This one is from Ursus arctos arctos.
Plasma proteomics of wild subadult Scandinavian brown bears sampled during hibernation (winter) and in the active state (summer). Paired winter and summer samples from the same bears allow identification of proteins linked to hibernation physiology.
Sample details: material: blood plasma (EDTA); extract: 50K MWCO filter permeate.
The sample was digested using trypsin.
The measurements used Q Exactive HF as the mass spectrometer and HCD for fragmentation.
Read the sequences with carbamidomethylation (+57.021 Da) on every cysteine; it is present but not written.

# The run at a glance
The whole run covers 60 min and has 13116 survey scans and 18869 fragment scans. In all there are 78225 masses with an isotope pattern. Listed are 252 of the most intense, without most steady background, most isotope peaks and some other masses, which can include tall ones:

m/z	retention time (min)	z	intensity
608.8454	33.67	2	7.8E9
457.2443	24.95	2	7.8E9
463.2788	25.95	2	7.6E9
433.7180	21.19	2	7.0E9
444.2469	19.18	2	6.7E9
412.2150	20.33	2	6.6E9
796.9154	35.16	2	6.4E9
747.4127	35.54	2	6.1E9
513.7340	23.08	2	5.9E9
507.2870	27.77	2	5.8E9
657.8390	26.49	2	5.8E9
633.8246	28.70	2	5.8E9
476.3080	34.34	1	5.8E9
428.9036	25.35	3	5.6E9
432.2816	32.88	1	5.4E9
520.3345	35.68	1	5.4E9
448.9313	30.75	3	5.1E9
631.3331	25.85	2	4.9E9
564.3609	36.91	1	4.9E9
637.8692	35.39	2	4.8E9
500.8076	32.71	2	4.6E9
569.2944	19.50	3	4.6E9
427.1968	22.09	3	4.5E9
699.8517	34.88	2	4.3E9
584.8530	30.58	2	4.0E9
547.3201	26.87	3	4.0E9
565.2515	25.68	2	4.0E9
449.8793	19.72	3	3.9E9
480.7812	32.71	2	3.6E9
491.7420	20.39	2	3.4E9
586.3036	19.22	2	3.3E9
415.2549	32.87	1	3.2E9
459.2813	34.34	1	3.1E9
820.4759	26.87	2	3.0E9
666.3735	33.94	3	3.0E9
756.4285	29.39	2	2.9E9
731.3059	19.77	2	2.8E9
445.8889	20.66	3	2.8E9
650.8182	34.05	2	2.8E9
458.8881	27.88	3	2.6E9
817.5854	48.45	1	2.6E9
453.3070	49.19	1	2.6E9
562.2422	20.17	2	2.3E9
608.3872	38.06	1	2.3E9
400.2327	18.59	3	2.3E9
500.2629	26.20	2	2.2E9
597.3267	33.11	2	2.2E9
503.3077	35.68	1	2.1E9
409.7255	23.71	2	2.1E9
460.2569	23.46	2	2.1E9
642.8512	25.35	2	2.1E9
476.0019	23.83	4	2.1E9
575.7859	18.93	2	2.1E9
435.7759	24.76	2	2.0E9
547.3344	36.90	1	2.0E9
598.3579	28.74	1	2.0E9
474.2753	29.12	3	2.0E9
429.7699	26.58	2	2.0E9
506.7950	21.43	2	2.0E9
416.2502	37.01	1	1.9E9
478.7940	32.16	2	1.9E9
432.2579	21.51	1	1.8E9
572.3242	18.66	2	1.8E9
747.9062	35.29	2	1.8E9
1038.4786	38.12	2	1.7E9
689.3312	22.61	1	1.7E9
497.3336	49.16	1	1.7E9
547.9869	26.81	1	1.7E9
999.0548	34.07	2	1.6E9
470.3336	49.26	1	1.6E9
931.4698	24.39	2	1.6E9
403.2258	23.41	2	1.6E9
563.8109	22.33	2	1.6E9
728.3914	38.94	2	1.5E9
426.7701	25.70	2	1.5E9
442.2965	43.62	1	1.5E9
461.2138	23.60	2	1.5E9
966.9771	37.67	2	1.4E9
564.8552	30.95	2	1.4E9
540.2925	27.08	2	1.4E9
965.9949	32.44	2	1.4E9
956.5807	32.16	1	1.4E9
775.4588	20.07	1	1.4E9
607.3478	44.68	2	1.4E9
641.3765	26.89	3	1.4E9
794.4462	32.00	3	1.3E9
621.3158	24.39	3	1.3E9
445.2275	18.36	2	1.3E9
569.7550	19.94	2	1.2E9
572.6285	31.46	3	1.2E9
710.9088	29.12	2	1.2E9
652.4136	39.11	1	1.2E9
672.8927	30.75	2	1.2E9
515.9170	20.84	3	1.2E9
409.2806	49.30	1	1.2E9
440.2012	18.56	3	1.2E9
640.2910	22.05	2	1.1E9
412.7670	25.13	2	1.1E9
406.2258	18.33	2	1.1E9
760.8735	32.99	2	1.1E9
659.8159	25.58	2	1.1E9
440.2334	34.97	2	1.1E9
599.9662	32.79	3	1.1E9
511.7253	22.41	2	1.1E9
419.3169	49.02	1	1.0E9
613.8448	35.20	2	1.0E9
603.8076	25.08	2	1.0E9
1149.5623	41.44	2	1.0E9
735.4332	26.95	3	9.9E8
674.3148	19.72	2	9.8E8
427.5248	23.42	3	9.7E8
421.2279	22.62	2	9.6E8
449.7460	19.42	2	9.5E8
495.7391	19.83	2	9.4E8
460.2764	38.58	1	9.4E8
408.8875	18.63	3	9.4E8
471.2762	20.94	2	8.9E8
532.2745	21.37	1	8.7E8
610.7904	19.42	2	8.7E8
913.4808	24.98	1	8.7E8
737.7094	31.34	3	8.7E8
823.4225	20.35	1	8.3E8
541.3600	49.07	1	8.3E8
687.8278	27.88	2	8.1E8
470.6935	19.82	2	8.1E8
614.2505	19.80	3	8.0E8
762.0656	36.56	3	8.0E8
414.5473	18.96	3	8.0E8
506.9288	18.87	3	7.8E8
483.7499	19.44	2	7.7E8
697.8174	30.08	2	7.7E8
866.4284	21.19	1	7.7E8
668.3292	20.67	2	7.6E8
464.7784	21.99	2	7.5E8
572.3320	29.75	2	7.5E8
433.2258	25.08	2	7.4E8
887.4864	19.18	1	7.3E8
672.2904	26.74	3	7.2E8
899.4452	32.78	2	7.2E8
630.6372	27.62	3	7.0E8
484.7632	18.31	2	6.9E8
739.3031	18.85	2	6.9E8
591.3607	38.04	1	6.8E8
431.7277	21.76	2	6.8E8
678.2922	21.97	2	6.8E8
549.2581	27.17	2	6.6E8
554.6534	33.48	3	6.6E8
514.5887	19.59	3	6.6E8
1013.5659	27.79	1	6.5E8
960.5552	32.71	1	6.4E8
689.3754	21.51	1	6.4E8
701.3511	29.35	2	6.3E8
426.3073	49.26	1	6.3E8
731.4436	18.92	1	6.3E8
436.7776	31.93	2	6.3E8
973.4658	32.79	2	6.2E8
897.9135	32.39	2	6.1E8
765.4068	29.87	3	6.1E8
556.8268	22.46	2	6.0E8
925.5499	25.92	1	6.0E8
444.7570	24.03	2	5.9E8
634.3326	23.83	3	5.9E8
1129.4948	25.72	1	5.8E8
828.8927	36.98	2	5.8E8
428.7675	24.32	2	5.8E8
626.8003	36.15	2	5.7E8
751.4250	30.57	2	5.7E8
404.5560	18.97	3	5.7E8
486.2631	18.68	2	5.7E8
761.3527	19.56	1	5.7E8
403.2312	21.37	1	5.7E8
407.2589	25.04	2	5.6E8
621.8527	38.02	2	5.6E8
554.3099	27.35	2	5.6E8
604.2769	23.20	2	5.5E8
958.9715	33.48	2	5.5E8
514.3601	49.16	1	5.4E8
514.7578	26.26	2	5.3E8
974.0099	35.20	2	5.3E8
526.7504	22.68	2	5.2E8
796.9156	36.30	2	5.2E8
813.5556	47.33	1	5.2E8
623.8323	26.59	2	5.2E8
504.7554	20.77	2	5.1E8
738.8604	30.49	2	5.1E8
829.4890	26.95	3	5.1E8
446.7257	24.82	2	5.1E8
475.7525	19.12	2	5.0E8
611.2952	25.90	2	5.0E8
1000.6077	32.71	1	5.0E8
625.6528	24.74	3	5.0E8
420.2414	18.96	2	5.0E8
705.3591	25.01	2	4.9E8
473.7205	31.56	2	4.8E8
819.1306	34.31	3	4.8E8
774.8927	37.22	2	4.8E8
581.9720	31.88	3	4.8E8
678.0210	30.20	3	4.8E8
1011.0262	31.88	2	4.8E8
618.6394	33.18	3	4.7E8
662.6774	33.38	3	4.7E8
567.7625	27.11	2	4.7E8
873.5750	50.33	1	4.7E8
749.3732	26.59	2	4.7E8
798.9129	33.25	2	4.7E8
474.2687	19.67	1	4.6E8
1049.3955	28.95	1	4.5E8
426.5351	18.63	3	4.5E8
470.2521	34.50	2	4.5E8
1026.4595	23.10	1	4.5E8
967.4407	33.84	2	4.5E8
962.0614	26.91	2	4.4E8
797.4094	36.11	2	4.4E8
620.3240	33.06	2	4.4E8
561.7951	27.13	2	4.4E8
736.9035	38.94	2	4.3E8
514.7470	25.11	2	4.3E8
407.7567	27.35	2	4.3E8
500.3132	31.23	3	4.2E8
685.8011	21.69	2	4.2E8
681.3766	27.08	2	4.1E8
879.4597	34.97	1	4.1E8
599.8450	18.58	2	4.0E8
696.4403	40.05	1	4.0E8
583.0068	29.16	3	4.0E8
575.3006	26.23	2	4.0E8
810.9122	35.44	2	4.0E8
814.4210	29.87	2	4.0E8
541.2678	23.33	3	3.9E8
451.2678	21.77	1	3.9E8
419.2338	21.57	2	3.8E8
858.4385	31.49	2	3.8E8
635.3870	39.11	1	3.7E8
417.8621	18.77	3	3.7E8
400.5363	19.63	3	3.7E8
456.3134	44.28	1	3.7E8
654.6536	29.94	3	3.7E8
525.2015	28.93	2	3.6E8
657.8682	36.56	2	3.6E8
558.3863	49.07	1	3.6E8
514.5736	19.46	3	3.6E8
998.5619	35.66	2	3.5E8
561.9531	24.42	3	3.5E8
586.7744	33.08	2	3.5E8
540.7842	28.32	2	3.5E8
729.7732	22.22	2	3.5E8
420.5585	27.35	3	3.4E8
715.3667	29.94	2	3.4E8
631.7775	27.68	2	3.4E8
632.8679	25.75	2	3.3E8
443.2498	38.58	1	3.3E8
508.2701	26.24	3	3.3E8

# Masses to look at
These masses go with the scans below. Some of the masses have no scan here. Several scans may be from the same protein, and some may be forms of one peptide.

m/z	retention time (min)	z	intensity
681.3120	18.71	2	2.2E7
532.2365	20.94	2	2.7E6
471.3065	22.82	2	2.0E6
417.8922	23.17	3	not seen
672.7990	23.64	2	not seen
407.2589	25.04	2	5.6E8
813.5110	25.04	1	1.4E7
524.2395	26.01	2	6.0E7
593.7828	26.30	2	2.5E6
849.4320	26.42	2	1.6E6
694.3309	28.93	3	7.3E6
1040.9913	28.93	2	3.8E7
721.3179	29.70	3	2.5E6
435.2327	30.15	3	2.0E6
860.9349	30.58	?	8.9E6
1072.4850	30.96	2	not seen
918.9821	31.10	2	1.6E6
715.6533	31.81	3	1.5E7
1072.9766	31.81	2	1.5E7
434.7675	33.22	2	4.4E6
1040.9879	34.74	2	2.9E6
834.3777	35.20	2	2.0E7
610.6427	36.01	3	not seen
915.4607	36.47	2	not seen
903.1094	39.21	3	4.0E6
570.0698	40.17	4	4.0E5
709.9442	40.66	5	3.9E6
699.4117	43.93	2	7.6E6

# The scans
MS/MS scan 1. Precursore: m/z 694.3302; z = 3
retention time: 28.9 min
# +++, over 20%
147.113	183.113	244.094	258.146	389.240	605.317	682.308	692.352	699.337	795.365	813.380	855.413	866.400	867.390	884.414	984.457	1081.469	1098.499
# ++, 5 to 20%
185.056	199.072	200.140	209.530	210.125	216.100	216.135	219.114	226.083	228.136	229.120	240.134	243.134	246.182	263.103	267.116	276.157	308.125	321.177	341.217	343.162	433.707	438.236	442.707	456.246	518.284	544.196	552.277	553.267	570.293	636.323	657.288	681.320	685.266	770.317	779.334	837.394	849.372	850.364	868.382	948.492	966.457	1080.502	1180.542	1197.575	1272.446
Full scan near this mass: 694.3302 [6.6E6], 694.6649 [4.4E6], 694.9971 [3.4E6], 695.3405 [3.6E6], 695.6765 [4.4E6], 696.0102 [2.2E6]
Ion assignments:
147.113 → y1
276.157 → y2
389.240 → y3
518.284 → y4
605.317 → y5
692.352 → y6
855.413 → y7
984.457 → y8
1098.499 → y9
1197.575 → y10
228.136 → b2
341.217 → b3
456.246 → b4
570.293 → b5
699.337 → b6
813.380 → b7
884.414 → b8
258.146 → y2-18
837.394 → y7-18
1081.469 → y9-17
1180.542 → y10-17
210.125 → b2-18
438.236 → b4-18
552.277 → b5-18
553.267 → b5-17
681.320 → b6-18
682.308 → b6-17
795.365 → b7-18
866.400 → b8-18
867.390 → b8-17
966.457 → b9-17
1080.502 → b10-17
200.140 → a2
216.100 → int(NE-28)
226.083 → int(NE-18)
229.120 → int(ID)
243.134 → int(EL)
244.094 → int(NE)
343.162 → int(IDN)
Proposed sequence: QVIDNENAVNEYSSELEK
Est. probability: 0.99
Next best: nothing close
Protein: Fibrinogen beta chain (FGB, A0A8M1FDK5, Ursus maritimus)

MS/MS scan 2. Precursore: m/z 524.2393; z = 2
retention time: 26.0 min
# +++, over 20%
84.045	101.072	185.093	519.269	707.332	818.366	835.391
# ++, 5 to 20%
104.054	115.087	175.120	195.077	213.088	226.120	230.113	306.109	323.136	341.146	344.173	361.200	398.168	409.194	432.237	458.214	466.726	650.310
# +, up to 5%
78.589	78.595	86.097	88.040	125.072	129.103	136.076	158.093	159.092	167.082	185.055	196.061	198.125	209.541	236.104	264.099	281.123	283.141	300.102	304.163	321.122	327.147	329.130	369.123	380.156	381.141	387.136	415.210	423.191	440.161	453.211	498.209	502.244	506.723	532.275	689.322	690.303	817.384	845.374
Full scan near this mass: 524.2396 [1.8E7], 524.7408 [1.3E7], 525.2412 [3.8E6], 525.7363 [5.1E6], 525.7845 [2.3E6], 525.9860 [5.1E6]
Ion assignments:
175.120 → y1
361.200 → y2
432.237 → y3
519.269 → y4
650.310 → y5
707.332 → y6
835.391 → y7
466.726 → y8^2
213.088 → b2
341.146 → b3
398.168 → b4
158.093 → y1-17
344.173 → y2-17
415.210 → y3-17
502.244 → y4-17
689.322 → y6-18
690.303 → y6-17
817.384 → y7-18
818.366 → y7-17
409.194 → y7-18^2
458.214 → y8-17^2
195.077 → b2-18
323.136 → b3-18
380.156 → b4-18
381.141 → b4-17
88.040 → a1
185.093 → a2
198.125 → int(PQ-28)
226.120 → int(PQ)
283.141 → int(PQG)
84.045 → Q-17 immonium
101.072 → Q immonium
104.054 → M immonium
159.092 → W immonium
Proposed sequence: DPQGMSAWR
Est. probability: 0.99
Next best: nothing close
Protein: Glycosyl hydrolases family 22 (GH22) domain-containing protein (LOC123794798, A0A452SSC5, Ursus americanus)

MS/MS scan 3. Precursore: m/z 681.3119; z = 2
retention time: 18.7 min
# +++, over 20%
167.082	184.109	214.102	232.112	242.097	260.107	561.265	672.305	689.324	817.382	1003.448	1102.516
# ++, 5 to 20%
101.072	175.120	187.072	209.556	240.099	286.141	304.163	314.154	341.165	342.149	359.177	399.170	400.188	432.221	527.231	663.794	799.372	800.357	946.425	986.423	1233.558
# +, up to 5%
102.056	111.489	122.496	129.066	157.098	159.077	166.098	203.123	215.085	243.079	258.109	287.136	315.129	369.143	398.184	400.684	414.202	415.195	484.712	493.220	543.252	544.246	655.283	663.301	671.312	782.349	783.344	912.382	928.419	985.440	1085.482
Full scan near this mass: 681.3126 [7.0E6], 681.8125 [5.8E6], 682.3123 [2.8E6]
Ion assignments:
175.120 → y1
304.163 → y2
432.221 → y3
561.265 → y4
689.324 → y5
817.382 → y6
946.425 → y7
1003.448 → y8
1102.516 → y9
1233.558 → y10
260.107 → b2
359.177 → b3
287.136 → y2-17
415.195 → y3-17
543.252 → y4-18
671.312 → y5-18
799.372 → y6-18
800.357 → y6-17
400.188 → y6-18^2
400.684 → y6-17^2
928.419 → y7-18
985.440 → y8-18
986.423 → y8-17
493.220 → y8-18^2
1085.482 → y9-17
242.097 → b2-18
243.079 → b2-17
341.165 → b3-18
342.149 → b3-17
398.184 → b4-18
399.170 → b4-17
527.231 → b5-18
655.283 → b6-18
783.344 → b7-18
101.072 → a1
232.112 → a2
672.305 → precursor-18^2
157.098 → int(VG)
159.077 → int(GE-28)
187.072 → int(GE)
240.099 → int(EQ-18)
258.109 → int(EQ)
286.141 → int(VGE)
315.129 → int(GEQ)
414.202 → int(VGEQ)
102.056 → E immonium
Proposed sequence: QMVGEQQEQER
Est. probability: 0.99
Next best: nothing close
Protein: Alpha-hemoglobin-stabilizing protein (AHSP, A0A452R912, Ursus americanus)

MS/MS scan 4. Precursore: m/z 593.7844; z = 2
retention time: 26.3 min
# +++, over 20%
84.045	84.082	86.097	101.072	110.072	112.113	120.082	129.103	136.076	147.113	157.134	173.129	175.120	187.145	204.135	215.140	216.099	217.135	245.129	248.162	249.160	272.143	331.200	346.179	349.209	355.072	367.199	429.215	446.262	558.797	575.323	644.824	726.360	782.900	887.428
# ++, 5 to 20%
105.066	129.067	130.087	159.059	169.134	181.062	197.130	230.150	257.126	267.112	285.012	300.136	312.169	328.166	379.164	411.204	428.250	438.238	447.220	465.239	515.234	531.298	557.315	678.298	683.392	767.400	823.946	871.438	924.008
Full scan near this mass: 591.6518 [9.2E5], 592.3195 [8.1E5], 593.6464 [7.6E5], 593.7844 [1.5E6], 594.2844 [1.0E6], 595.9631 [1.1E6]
Ion assignments:
147.113 → y1
204.135 → y2
367.199 → y3
438.238 → y4
887.428 → y8
300.136 → b2
515.234 → b4
678.298 → b5
129.103 → y1-18
130.087 → y1-17
112.113 → a1
272.143 → a2
379.164 → int(SQY)
84.045 → Q-17 immonium
84.082 → K-17 immonium
86.097 → L/I immonium
101.072 → Q immonium
136.076 → Y immonium
Proposed sequence: (+26)-ICSQYAAYGK
Est. probability: 0.75
Next best: nothing close
Protein: Vitamin D-binding protein (GC, A0A452TH18, Ursus maritimus), if the peptide is right

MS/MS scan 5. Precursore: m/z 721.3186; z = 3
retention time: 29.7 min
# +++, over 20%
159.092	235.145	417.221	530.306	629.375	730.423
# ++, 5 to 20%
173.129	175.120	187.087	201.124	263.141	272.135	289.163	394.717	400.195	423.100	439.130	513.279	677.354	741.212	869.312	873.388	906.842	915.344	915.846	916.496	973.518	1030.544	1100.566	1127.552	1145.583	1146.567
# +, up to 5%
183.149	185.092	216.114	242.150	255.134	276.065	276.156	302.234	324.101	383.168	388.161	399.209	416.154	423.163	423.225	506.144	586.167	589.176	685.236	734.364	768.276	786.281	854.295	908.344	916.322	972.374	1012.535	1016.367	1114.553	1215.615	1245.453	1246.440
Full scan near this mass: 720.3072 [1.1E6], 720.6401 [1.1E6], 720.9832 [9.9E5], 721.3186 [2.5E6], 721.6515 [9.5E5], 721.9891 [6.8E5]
Ion assignments:
175.120 → y1
289.163 → y2
417.221 → y3
530.306 → y4
629.375 → y5
730.423 → y6
916.496 → y7
973.518 → y8
1030.544 → y9
1145.583 → y10
263.141 → b2
685.236 → b5
786.281 → b6
1016.367 → b8
1245.453 → b11
272.135 → y2-17
399.209 → y3-18
400.195 → y3-17
513.279 → y4-17
1012.535 → y9-18
1127.552 → y10-18
768.276 → b6-18
869.312 → b7-18
235.145 → a2
173.129 → int(TV-28)
201.124 → int(TV)
242.150 → int(IQ)
276.065 → int(CD)
324.101 → int(YC)
416.154 → int(N(deam)GGW)
423.100 → int(CDM(ox))
439.130 → int(YCD)
586.167 → int(YCDM(ox))
159.092 → W immonium
Proposed sequence: VYCDM(ox)TTEN(deam)GGWTVIQNR at M+1
Est. probability: 0.90
Next best: nothing close
Protein: Fibrinogen beta chain (FGB, A0A8M1FDK5, Ursus maritimus)

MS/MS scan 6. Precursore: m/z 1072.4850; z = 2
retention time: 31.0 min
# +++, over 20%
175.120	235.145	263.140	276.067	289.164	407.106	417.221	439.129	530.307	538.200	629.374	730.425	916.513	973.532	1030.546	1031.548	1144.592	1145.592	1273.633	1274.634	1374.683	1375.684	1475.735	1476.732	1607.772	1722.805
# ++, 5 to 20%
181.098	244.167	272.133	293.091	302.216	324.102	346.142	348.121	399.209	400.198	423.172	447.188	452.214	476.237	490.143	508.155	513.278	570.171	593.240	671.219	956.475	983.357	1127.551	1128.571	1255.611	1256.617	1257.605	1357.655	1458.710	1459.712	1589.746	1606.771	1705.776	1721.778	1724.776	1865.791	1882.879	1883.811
Ion assignments:
175.120 → y1
289.164 → y2
417.221 → y3
530.307 → y4
629.374 → y5
730.425 → y6
916.513 → y7
973.532 → y8
1030.546 → y9
1144.592 → y10
1273.633 → y11
1374.683 → y12
1475.735 → y13
1606.771 → y14
263.140 → b2
423.172 → b3
538.200 → b4
272.133 → y2-17
399.209 → y3-18
400.198 → y3-17
513.278 → y4-17
1256.617 → y11-17
1357.655 → y12-17
1458.710 → y13-17
1589.746 → y14-17
235.145 → a2
276.067 → int(CD)
324.102 → int(YC)
407.106 → int(CDM)
439.129 → int(YCD)
508.155 → int(CDMT)
570.171 → int(YCDM)
1031.548 → y9+i
1145.592 → y10+i
1274.634 → y11+i
1459.712 → y13-17+i
Proposed sequence: VYCDMTTENGGWTVIQNR
Est. probability: 0.99
Next best: nothing close
Protein: Fibrinogen beta chain (FGB, A0A8M1FDK5, Ursus maritimus)

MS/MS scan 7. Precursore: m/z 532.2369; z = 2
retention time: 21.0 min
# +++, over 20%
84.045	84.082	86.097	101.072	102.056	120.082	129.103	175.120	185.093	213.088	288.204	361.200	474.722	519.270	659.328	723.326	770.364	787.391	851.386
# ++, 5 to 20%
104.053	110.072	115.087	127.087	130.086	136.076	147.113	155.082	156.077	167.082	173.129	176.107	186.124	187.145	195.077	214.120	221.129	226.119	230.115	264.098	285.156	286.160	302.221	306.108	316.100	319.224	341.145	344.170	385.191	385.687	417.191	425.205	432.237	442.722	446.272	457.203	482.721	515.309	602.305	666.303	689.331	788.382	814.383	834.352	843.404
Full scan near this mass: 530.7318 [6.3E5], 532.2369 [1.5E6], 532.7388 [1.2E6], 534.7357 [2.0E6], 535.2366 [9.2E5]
Compared with scan 2, this peptide measures about 16.00 Da heavier. Recurring here: scan 2's b2, b3, y1, y2, y3 and y4. Shifted by that mass, divided by the ion's charge: that scan's y5 to 666.303, y6 to 723.326, y7 to 851.386, y8^2 to 474.722.
Ion assignments:
175.120 → y1
361.200 → y2
432.237 → y3
519.270 → y4
666.303 → y5
723.326 → y6
851.386 → y7
474.722 → y8^2
213.088 → b2
341.145 → b3
344.170 → y2-17
602.305 → y5-64
659.328 → y6-64
787.391 → y7-64
834.352 → y7-17
417.191 → y7-18^2
442.722 → y8-64^2
195.077 → b2-18
185.093 → a2
84.045 → Q-17 immonium
101.072 → Q immonium
104.053 → M immonium
Proposed sequence: DPQGM(ox)SAWR
Est. probability: 0.99
Next best: nothing close
Protein: Glycosyl hydrolases family 22 (GH22) domain-containing protein (LOC123794798, A0A452SSC5, Ursus americanus)

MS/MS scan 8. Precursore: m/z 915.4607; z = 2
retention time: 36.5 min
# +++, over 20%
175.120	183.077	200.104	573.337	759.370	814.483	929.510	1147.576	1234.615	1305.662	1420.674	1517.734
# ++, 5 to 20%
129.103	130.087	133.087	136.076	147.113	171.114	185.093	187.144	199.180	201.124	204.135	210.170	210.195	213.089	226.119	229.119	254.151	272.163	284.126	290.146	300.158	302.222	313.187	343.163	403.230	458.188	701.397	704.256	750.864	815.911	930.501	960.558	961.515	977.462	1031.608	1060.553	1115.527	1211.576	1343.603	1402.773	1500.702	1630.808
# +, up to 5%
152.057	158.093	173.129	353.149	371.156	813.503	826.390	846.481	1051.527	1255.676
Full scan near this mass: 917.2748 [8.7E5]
Ion assignments:
175.120 → y1
290.146 → y2
403.230 → y3
573.337 → y5
701.397 → y6
814.483 → y7
929.510 → y8
1060.553 → y9
1147.576 → y10
1234.615 → y11
1305.662 → y12
1420.674 → y13
1517.734 → y14
759.370 → y14^2
1630.808 → y15
815.911 → y15^2
200.104 → b2
313.187 → b3
158.093 → y1-17
1500.702 → y14-17
750.864 → y14-17^2
183.077 → b2-17
171.114 → int(GL)
185.093 → int(PD-28)
201.124 → int(DL-28)
213.089 → int(PD)
229.119 → int(DL)
284.126 → int(PDA)
371.156 → int(PDAS)
458.188 → int(PDASS)
Proposed sequence: AQLPDASSMDLQGLIDR
Est. probability: 0.99
Next best: nothing close
Protein: Vitamin D-binding protein (GC, A0A452TH18, Ursus maritimus)

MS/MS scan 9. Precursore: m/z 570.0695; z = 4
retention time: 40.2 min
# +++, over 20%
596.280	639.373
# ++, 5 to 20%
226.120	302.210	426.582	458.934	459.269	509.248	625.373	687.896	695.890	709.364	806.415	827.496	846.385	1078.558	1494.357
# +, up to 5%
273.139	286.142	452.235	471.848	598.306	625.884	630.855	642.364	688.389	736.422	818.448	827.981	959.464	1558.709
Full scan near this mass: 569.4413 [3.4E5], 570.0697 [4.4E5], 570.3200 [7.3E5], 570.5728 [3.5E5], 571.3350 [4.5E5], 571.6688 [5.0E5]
Ion assignments:
509.248 → y5
596.280 → y6
709.364 → y7
806.415 → y8
452.235 → y9^2
818.448 → y16^2
642.364 → b5
639.373 → b11^2
426.582 → b11^3
687.896 → b12^2
458.934 → b12^3
736.422 → b13^2
630.855 → b11-17^2
459.269 → b12^3+i
Proposed sequence: KREEVPTLRPAPPPISGGGYR
Est. probability: 0.90
Next best: nothing close
Protein: Fibrinogen beta chain (FGB, A0A8M1FDK5, Ursus maritimus)

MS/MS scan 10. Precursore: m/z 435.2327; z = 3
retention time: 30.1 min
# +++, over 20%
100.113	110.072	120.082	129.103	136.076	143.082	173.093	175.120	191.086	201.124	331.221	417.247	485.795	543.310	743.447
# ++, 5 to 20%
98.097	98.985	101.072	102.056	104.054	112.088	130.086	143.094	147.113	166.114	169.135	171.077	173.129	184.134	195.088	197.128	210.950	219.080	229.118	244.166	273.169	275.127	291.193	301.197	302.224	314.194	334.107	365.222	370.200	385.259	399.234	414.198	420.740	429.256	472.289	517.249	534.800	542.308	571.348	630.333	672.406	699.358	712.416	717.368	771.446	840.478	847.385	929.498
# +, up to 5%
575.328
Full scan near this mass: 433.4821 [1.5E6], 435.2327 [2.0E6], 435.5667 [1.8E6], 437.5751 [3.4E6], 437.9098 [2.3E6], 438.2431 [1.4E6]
Ion assignments:
175.120 → y1
331.221 → y2
166.114 → y2^2
365.222 → y6^2
429.256 → y7^2
485.795 → y8^2
543.310 → y9^2
219.080 → b2
334.107 → b3
314.194 → y2-17
542.308 → y4-17
712.416 → y6-17
840.478 → y7-17
420.740 → y7-17^2
534.800 → y9-17^2
191.086 → a2
414.198 → int(DLQG)
101.072 → Q immonium
104.054 → M immonium
112.088 → R-17 immonium
Proposed sequence: SMDLQGLIDRR
Est. probability: 0.99
Next best: nothing close
Protein: Vitamin D-binding protein (GC, A0A452TH18, Ursus maritimus)

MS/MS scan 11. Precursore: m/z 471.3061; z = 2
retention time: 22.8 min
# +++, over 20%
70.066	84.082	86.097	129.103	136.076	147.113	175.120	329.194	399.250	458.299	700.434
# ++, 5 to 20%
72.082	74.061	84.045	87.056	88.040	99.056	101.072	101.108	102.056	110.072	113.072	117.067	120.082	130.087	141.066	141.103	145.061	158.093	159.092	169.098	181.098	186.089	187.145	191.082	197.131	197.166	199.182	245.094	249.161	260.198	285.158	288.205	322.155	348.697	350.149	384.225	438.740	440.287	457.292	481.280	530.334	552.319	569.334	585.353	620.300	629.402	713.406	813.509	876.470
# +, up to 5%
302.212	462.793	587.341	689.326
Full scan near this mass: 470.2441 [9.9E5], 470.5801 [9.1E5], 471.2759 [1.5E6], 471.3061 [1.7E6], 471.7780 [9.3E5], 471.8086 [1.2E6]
Ion assignments:
147.113 → y1
260.198 → y2
458.299 → y4
587.341 → y5
700.434 → y6
813.509 → y7
129.103 → y1-18
130.087 → y1-17
440.287 → y4-18
569.334 → y5-18
101.108 → a1
462.793 → precursor-17^2
70.066 → P immonium
74.061 → T immonium
84.045 → E-18 immonium
84.082 → K-17 immonium
86.097 → L/I immonium
102.056 → E immonium
Proposed sequence: KILEPTLK
Est. probability: 0.99
Next best: nothing close
Protein: Vitamin D-binding protein (GC, A0A452TH18, Ursus maritimus)

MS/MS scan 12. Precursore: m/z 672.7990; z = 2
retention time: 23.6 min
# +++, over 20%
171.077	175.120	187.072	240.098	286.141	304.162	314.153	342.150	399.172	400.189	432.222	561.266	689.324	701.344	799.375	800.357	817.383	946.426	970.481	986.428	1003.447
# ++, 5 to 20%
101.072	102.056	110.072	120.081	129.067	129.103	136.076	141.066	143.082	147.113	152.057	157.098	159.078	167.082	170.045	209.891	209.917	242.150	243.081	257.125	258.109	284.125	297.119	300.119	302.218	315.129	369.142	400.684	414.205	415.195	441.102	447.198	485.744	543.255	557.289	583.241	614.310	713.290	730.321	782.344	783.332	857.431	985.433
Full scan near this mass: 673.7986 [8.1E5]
Compared with scan 3, the neutral mass is about 17.03 Da lighter. Shared peaks include that scan's y1, y2, y3, y4, y5, y6, y7 and y8. Shifted by that mass: that scan's b2 to 243.081, b3 to 342.150.
Ion assignments:
175.120 → y1
304.162 → y2
432.222 → y3
561.266 → y4
689.324 → y5
817.383 → y6
946.426 → y7
1003.447 → y8
243.081 → b2
342.150 → b3
399.172 → b4
415.195 → y3-17
543.255 → y4-18
799.375 → y6-18
800.357 → y6-17
400.189 → y6-18^2
400.684 → y6-17^2
985.433 → y8-18
986.428 → y8-17
314.153 → a3
129.103 → int(VG-28)
157.098 → int(VG)
159.078 → int(GE-28)
187.072 → int(GE)
240.098 → int(EQ-18)
257.125 → int(QQ)
258.109 → int(EQ)
286.141 → int(VGE)
297.119 → int(GEQ-18)
315.129 → int(GEQ)
101.072 → Q immonium
102.056 → E immonium
Proposed sequence: (pyro)-QMVGEQQEQER
Est. probability: 0.99
Next best: nothing close
Protein: Alpha-hemoglobin-stabilizing protein (AHSP, A0A452R912, Ursus americanus)

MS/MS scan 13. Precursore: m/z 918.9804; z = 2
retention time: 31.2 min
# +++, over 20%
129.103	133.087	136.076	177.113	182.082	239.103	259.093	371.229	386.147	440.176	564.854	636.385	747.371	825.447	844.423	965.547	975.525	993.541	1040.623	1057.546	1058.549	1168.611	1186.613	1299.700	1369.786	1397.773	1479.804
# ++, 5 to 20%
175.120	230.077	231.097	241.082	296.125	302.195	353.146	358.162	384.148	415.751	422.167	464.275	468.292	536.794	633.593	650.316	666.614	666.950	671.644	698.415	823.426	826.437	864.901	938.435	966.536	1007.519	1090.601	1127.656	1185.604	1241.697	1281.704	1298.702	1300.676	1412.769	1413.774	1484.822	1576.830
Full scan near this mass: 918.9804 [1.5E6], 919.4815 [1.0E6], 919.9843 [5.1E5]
Ion assignments:
182.082 → y1
239.103 → y2
296.125 → y3
353.146 → y4
440.176 → y5
650.316 → y7
747.371 → y8
844.423 → y9
1168.611 → y12
1281.704 → y13
1479.804 → y15
259.093 → b2
358.162 → b3
825.447 → b7
993.541 → b9
1090.601 → b10
1397.773 → b13
1484.822 → b14
422.167 → y5-18
241.082 → b2-18
975.525 → b9-18
536.794 → b10-18^2
231.097 → a2
965.547 → a9
1369.786 → a13
468.292 → int(PTLR)
636.385 → int(PTLRPA)
136.076 → Y immonium
Proposed sequence: EEVPTLRPAPPPISGGGY
Est. probability: 0.99
Next best: nothing close
Protein: Fibrinogen beta chain (FGB, A0A8M1FDK5, Ursus maritimus)

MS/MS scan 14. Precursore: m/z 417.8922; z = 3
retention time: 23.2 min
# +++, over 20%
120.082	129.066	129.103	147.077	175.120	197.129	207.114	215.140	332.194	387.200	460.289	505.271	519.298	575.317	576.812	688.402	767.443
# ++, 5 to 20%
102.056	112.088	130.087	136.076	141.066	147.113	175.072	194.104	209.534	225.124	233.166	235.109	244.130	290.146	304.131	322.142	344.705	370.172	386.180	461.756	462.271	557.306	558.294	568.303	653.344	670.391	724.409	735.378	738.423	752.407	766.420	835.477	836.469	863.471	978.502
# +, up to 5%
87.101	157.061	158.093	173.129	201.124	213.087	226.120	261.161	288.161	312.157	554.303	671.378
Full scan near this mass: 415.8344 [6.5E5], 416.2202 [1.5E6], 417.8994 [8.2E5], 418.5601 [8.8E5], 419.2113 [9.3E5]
Ion assignments:
147.113 → y1
332.194 → y3
460.289 → y4
575.317 → y5
288.161 → y5^2
688.402 → y6
344.705 → y6^2
835.477 → y7
461.756 → y8^2
505.271 → y9^2
129.103 → y1-18
130.087 → y1-17
557.306 → y5-18
558.294 → y5-17
670.391 → y6-18
671.378 → y6-17
225.124 → b2-18
312.157 → b3-18
102.056 → a1
215.140 → a2
304.131 → int(SSF-18)
322.142 → int(SSF)
120.082 → F immonium
Proposed sequence: ELSSFIDKGQK
Est. probability: 0.99
Next best: nothing close
Protein: Vitamin D-binding protein (GC, A0A452TH18, Ursus maritimus)

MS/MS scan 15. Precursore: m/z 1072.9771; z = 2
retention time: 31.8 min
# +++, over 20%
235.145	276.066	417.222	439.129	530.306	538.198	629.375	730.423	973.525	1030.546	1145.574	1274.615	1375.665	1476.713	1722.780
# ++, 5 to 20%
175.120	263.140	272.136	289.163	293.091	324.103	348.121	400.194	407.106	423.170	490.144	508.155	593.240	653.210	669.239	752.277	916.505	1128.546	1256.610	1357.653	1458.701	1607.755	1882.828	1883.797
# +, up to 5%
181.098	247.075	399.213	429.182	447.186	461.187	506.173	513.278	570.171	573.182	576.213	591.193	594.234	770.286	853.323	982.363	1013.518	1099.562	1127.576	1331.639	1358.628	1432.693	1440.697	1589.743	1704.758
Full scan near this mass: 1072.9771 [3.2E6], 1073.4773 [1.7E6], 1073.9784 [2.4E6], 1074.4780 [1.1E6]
Relative to scan 6, the neutral mass is about 0.98 Da heavier. Shared peaks include scan 6's y2, y3, y4, y5, y6, y7, y8 and y9. Moved by the same mass: scan 6's y10 to 1145.574, y11 to 1274.615, y12 to 1375.665, y13 to 1476.713, y14 to 1607.755.
Ion assignments:
175.120 → y1
289.163 → y2
417.222 → y3
530.306 → y4
629.375 → y5
730.423 → y6
916.505 → y7
973.525 → y8
1030.546 → y9
1145.574 → y10
1274.615 → y11
1375.665 → y12
1476.713 → y13
1607.755 → y14
1722.780 → y15
1882.828 → y16
263.140 → b2
423.170 → b3
538.198 → b4
669.239 → b5
770.286 → b6
272.136 → y2-17
399.213 → y3-18
400.194 → y3-17
513.278 → y4-17
1013.518 → y9-17
1128.546 → y10-17
1256.610 → y11-18
1357.653 → y12-18
1358.628 → y12-17
1458.701 → y13-18
1589.743 → y14-18
1704.758 → y15-18
752.277 → b6-18
853.323 → b7-18
982.363 → b8-18
235.145 → a2
247.075 → int(DM)
276.066 → int(CD)
324.103 → int(YC)
348.121 → int(DMT)
407.106 → int(CDM)
439.129 → int(YCD)
508.155 → int(CDMT)
570.171 → int(YCDM)
Proposed sequence: VYCDMTTEN(deam)GGWTVIQNR
Est. probability: 0.99
Next best: nothing close
Protein: Fibrinogen beta chain (FGB, A0A8M1FDK5, Ursus maritimus)

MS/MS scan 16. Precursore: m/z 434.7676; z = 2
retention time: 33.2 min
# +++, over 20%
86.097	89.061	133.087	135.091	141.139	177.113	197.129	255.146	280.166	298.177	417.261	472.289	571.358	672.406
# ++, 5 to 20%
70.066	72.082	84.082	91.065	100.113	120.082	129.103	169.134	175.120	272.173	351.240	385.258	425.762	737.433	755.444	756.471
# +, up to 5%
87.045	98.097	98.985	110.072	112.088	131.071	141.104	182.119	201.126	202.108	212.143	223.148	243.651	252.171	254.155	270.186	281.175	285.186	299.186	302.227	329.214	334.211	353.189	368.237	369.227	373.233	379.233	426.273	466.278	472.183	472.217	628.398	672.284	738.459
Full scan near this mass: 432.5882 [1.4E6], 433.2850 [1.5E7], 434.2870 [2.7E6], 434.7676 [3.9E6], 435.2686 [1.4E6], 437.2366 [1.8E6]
Ion assignments:
175.120 → y1
272.173 → y2
472.289 → y4
571.358 → y5
755.444 → y7
201.126 → b2
298.177 → b3
255.146 → y2-17
737.433 → y7-18
280.166 → b3-18
379.233 → b4-18
425.762 → precursor-18^2
70.066 → P immonium
72.082 → V immonium
86.097 → L/I immonium
112.088 → R-17 immonium
Proposed sequence: LSPVISPR
Est. probability: 0.80
Next best: nothing close
Protein: Uncharacterized protein (A0A452QCW4, Ursus americanus), if the peptide is right

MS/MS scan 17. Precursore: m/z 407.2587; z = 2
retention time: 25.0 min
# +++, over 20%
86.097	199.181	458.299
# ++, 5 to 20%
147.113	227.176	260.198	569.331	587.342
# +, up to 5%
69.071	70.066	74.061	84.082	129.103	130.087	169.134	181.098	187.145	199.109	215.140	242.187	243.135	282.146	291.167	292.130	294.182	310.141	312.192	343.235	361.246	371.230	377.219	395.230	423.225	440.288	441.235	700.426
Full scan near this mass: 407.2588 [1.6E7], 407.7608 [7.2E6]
Against scan 11, this peptide measures about 128.09 Da lighter. The peaks in common include that scan's y1, y2, y4, y5 and y6.
Ion assignments:
147.113 → y1
260.198 → y2
361.246 → y3
458.299 → y4
587.342 → y5
700.426 → y6
227.176 → b2
129.103 → y1-18
130.087 → y1-17
242.187 → y2-18
343.235 → y3-18
440.288 → y4-18
569.331 → y5-18
199.181 → a2
181.098 → int(PT-18)
187.145 → int(TL-28)
199.109 → int(PT)
215.140 → int(TL)
243.135 → int(LE)
294.182 → int(PTL-18)
312.192 → int(PTL)
441.235 → int(LEPT)
70.066 → P immonium
74.061 → T immonium
84.082 → K-17 immonium
86.097 → L/I immonium
Proposed sequence: ILEPTLK
Est. probability: 0.99
Next best: nothing close
Protein: Vitamin D-binding protein (GC, A0A452TH18, Ursus maritimus)

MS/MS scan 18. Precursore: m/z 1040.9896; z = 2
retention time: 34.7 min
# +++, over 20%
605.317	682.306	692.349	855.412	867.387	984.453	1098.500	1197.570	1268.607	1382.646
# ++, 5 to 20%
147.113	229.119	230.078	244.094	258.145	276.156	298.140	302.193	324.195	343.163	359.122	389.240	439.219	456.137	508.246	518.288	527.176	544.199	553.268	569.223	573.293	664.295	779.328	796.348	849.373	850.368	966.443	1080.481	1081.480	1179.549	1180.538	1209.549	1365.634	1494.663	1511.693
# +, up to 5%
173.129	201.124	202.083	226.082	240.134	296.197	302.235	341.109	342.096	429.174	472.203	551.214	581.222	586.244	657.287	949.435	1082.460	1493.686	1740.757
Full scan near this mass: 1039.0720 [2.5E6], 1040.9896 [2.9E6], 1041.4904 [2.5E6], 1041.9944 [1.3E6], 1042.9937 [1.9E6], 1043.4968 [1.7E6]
The same neutral mass as scan 1, at another charge, but 6 min later. The peaks in common include that scan's y3, y4, y5, y6, y7, y8, y9 and y10.
Ion assignments:
147.113 → y1
276.156 → y2
389.240 → y3
518.288 → y4
605.317 → y5
692.349 → y6
855.412 → y7
984.453 → y8
1098.500 → y9
1197.570 → y10
1268.607 → y11
1382.646 → y12
1511.693 → y13
1740.757 → y15
258.145 → y2-18
1081.480 → y9-17
1179.549 → y10-18
1180.538 → y10-17
1365.634 → y12-17
1493.686 → y13-18
1494.663 → y13-17
324.195 → b3-17
439.219 → b4-17
553.268 → b5-17
682.306 → b6-17
796.348 → b7-17
867.387 → b8-17
1209.549 → b11-17
201.124 → int(ID-28)
202.083 → int(DN-28)
226.082 → int(NE-18)
229.119 → int(ID)
230.078 → int(DN)
244.094 → int(NE)
341.109 → int(DNE-18)
343.163 → int(IDN)
359.122 → int(DNE)
429.174 → int(NENA)
472.203 → int(IDNE)
Proposed sequence: QVIDNENAVNEYSSELEK
Est. probability: 0.99
Next best: nothing close
Protein: Fibrinogen beta chain (FGB, A0A8M1FDK5, Ursus maritimus)

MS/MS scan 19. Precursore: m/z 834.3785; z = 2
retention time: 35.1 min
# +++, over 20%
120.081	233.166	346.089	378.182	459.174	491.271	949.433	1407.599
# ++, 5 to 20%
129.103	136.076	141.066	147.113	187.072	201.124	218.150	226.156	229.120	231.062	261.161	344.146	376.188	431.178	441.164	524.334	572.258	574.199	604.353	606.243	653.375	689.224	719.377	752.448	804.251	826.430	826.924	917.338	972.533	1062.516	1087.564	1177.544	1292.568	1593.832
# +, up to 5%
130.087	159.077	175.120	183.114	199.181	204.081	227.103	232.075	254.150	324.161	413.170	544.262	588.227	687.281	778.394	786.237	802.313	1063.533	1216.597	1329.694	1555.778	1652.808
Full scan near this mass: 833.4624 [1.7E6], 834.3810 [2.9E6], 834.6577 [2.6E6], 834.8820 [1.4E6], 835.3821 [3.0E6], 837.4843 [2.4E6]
Ion assignments:
147.113 → y1
218.150 → y2
378.182 → y3
491.271 → y4
604.353 → y5
719.377 → y6
949.433 → y8
1062.516 → y9
1177.544 → y10
1292.568 → y11
1407.599 → y12
261.161 → b2
376.188 → b3
606.243 → b5
129.103 → y1-18
130.087 → y1-17
201.124 → y2-17
588.227 → b5-18
233.166 → a2
204.081 → int(CA-28)
229.120 → int(LD)
231.062 → int(DD)
232.075 → int(CA)
344.146 → int(LDD)
346.089 → int(DDD)
459.174 → int(LDDD)
120.081 → F immonium
Proposed sequence: FLDDDIDDDIICAK
Est. probability: 0.99
Next best: nothing close
Protein: Glycosyl hydrolases family 22 (GH22) domain-containing protein (LOC123794798, A0A452SSC5, Ursus americanus)

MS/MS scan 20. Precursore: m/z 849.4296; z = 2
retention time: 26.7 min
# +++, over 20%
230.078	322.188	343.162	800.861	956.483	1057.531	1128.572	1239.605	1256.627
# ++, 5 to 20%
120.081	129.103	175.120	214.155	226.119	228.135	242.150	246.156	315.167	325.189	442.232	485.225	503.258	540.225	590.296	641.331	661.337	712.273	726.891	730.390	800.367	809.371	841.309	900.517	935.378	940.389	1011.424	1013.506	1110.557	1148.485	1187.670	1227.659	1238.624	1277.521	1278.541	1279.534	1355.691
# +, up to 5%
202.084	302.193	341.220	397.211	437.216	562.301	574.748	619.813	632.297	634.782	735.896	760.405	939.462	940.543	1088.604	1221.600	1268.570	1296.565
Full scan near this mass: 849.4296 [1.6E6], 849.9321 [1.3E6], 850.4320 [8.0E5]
Ion assignments:
175.120 → y1
246.156 → y2
503.258 → y4
730.390 → y6
956.483 → y8
1057.531 → y9
1128.572 → y10
1256.627 → y11
1355.691 → y12
230.078 → b2
343.162 → b3
442.232 → b4
641.331 → b6
939.462 → y8-17
1110.557 → y10-18
1238.624 → y11-18
1239.605 → y11-17
619.813 → y11-18^2
202.084 → a2
315.167 → a3
214.155 → int(IQ-28)
228.135 → int(NL)
242.150 → int(IQ)
341.220 → int(LVQ)
Proposed sequence: DNLVQATPENIQEAR
Est. probability: 0.99
Next best: nothing close
Protein: Inter-alpha-trypsin inhibitor heavy chain H3 (ITIH3, A0A452RAY4, Ursus americanus)

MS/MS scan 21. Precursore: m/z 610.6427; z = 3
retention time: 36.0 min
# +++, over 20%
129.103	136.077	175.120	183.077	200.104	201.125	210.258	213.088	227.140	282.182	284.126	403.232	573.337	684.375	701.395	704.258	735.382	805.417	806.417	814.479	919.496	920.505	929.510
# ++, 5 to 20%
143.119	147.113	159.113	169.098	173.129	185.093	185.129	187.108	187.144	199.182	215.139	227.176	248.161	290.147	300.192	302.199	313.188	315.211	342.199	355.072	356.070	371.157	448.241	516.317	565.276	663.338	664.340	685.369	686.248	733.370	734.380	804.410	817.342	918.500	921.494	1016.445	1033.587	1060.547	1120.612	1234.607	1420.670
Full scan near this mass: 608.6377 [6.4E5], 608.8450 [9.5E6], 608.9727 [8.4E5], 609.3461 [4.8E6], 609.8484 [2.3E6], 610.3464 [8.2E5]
The same neutral mass as scan 8, in a different charge state and at about the same time. Recurring here: that scan's y3, y5, y6, y7, y8, y9, y11 and y13.
Ion assignments:
175.120 → y1
290.147 → y2
403.232 → y3
516.317 → y4
573.337 → y5
701.395 → y6
814.479 → y7
929.510 → y8
1060.547 → y9
1234.607 → y11
1420.670 → y13
200.104 → b2
313.188 → b3
1016.445 → b10
684.375 → y6-17
342.199 → y6-18^2
183.077 → b2-17
185.093 → int(PD-28)
199.182 → int(LI-28)
213.088 → int(PD)
227.176 → int(LI)
284.126 → int(PDA)
371.157 → int(PDAS)
Proposed sequence: AQLPDASSMDLQGLIDR
Est. probability: 0.99
Next best: nothing close
Protein: Vitamin D-binding protein (GC, A0A452TH18, Ursus maritimus)

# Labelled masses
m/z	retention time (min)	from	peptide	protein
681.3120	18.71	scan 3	QMVGEQQEQER	AHSP
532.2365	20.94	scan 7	DPQGM(ox)SAWR	Glycosyl hydrolases family 22 (GH22) domain-containing protein (A0A452SSC5)
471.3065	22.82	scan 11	KILEPTLK	Vitamin D-binding protein (A0A452TH18)
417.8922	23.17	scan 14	ELSSFIDKGQK	Vitamin D-binding protein (A0A452TH18)
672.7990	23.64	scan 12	(pyro)-QMVGEQQEQER	AHSP
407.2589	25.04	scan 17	ILEPTLK	Vitamin D-binding protein (A0A452TH18)
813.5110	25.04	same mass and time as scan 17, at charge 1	ILEPTLK	Vitamin D-binding protein (A0A452TH18)
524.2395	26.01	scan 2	DPQGMSAWR	Glycosyl hydrolases family 22 (GH22) domain-containing protein (A0A452SSC5)
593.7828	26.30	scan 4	(+26)-ICSQYAAYGK (uncertain)	Vitamin D-binding protein (A0A452TH18), if the peptide is right
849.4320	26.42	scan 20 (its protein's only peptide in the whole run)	DNLVQATPENIQEAR	ITIH3 (rests on one peptide)
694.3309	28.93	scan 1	QVIDNENAVNEYSSELEK	FGB
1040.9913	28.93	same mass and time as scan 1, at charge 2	QVIDNENAVNEYSSELEK	FGB
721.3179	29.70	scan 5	VYCDM(ox)TTEN(deam)GGWTVIQNR at M+1	FGB
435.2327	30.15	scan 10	SMDLQGLIDRR	Vitamin D-binding protein (A0A452TH18)
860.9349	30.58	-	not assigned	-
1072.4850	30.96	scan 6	VYCDMTTENGGWTVIQNR	FGB
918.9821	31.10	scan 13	EEVPTLRPAPPPISGGGY	FGB
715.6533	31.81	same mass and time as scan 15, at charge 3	VYCDMTTEN(deam)GGWTVIQNR	FGB
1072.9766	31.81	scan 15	VYCDMTTEN(deam)GGWTVIQNR	FGB
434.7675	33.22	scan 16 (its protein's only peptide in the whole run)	LSPVISPR (uncertain)	Uncharacterized protein (A0A452QCW4), if the peptide is right (rests on one peptide)
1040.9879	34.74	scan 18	QVIDNENAVNEYSSELEK	FGB
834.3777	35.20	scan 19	FLDDDIDDDIICAK	Glycosyl hydrolases family 22 (GH22) domain-containing protein (A0A452SSC5)
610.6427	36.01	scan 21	AQLPDASSMDLQGLIDR	Vitamin D-binding protein (A0A452TH18)
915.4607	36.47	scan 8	AQLPDASSMDLQGLIDR	Vitamin D-binding protein (A0A452TH18)
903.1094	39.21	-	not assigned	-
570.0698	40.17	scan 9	KREEVPTLRPAPPPISGGGYR	FGB
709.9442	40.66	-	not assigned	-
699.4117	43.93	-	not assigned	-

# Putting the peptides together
- Scans 1, 5, 6, 9, 13, 15 and 18: 4 peptides of Fibrinogen beta chain (FGB, A0A8M1FDK5, Ursus maritimus). These scans cover residues 133-153, 242-259 and 349-366 of its 572 residues.
- Scans 2, 7 and 19: 2 peptides of Glycosyl hydrolases family 22 (GH22) domain-containing protein (LOC123794798, A0A452SSC5, Ursus americanus). These scans cover residues 102-115 and 120-128 of its 148 residues.
- Scans 8, 10, 11, 14, 17 and 21: 5 peptides of Vitamin D-binding protein (GC, A0A452TH18, Ursus maritimus). These scans cover residues 450-457, 482-492 and 515-532 of its 561 residues. Scan 4 may belong here too.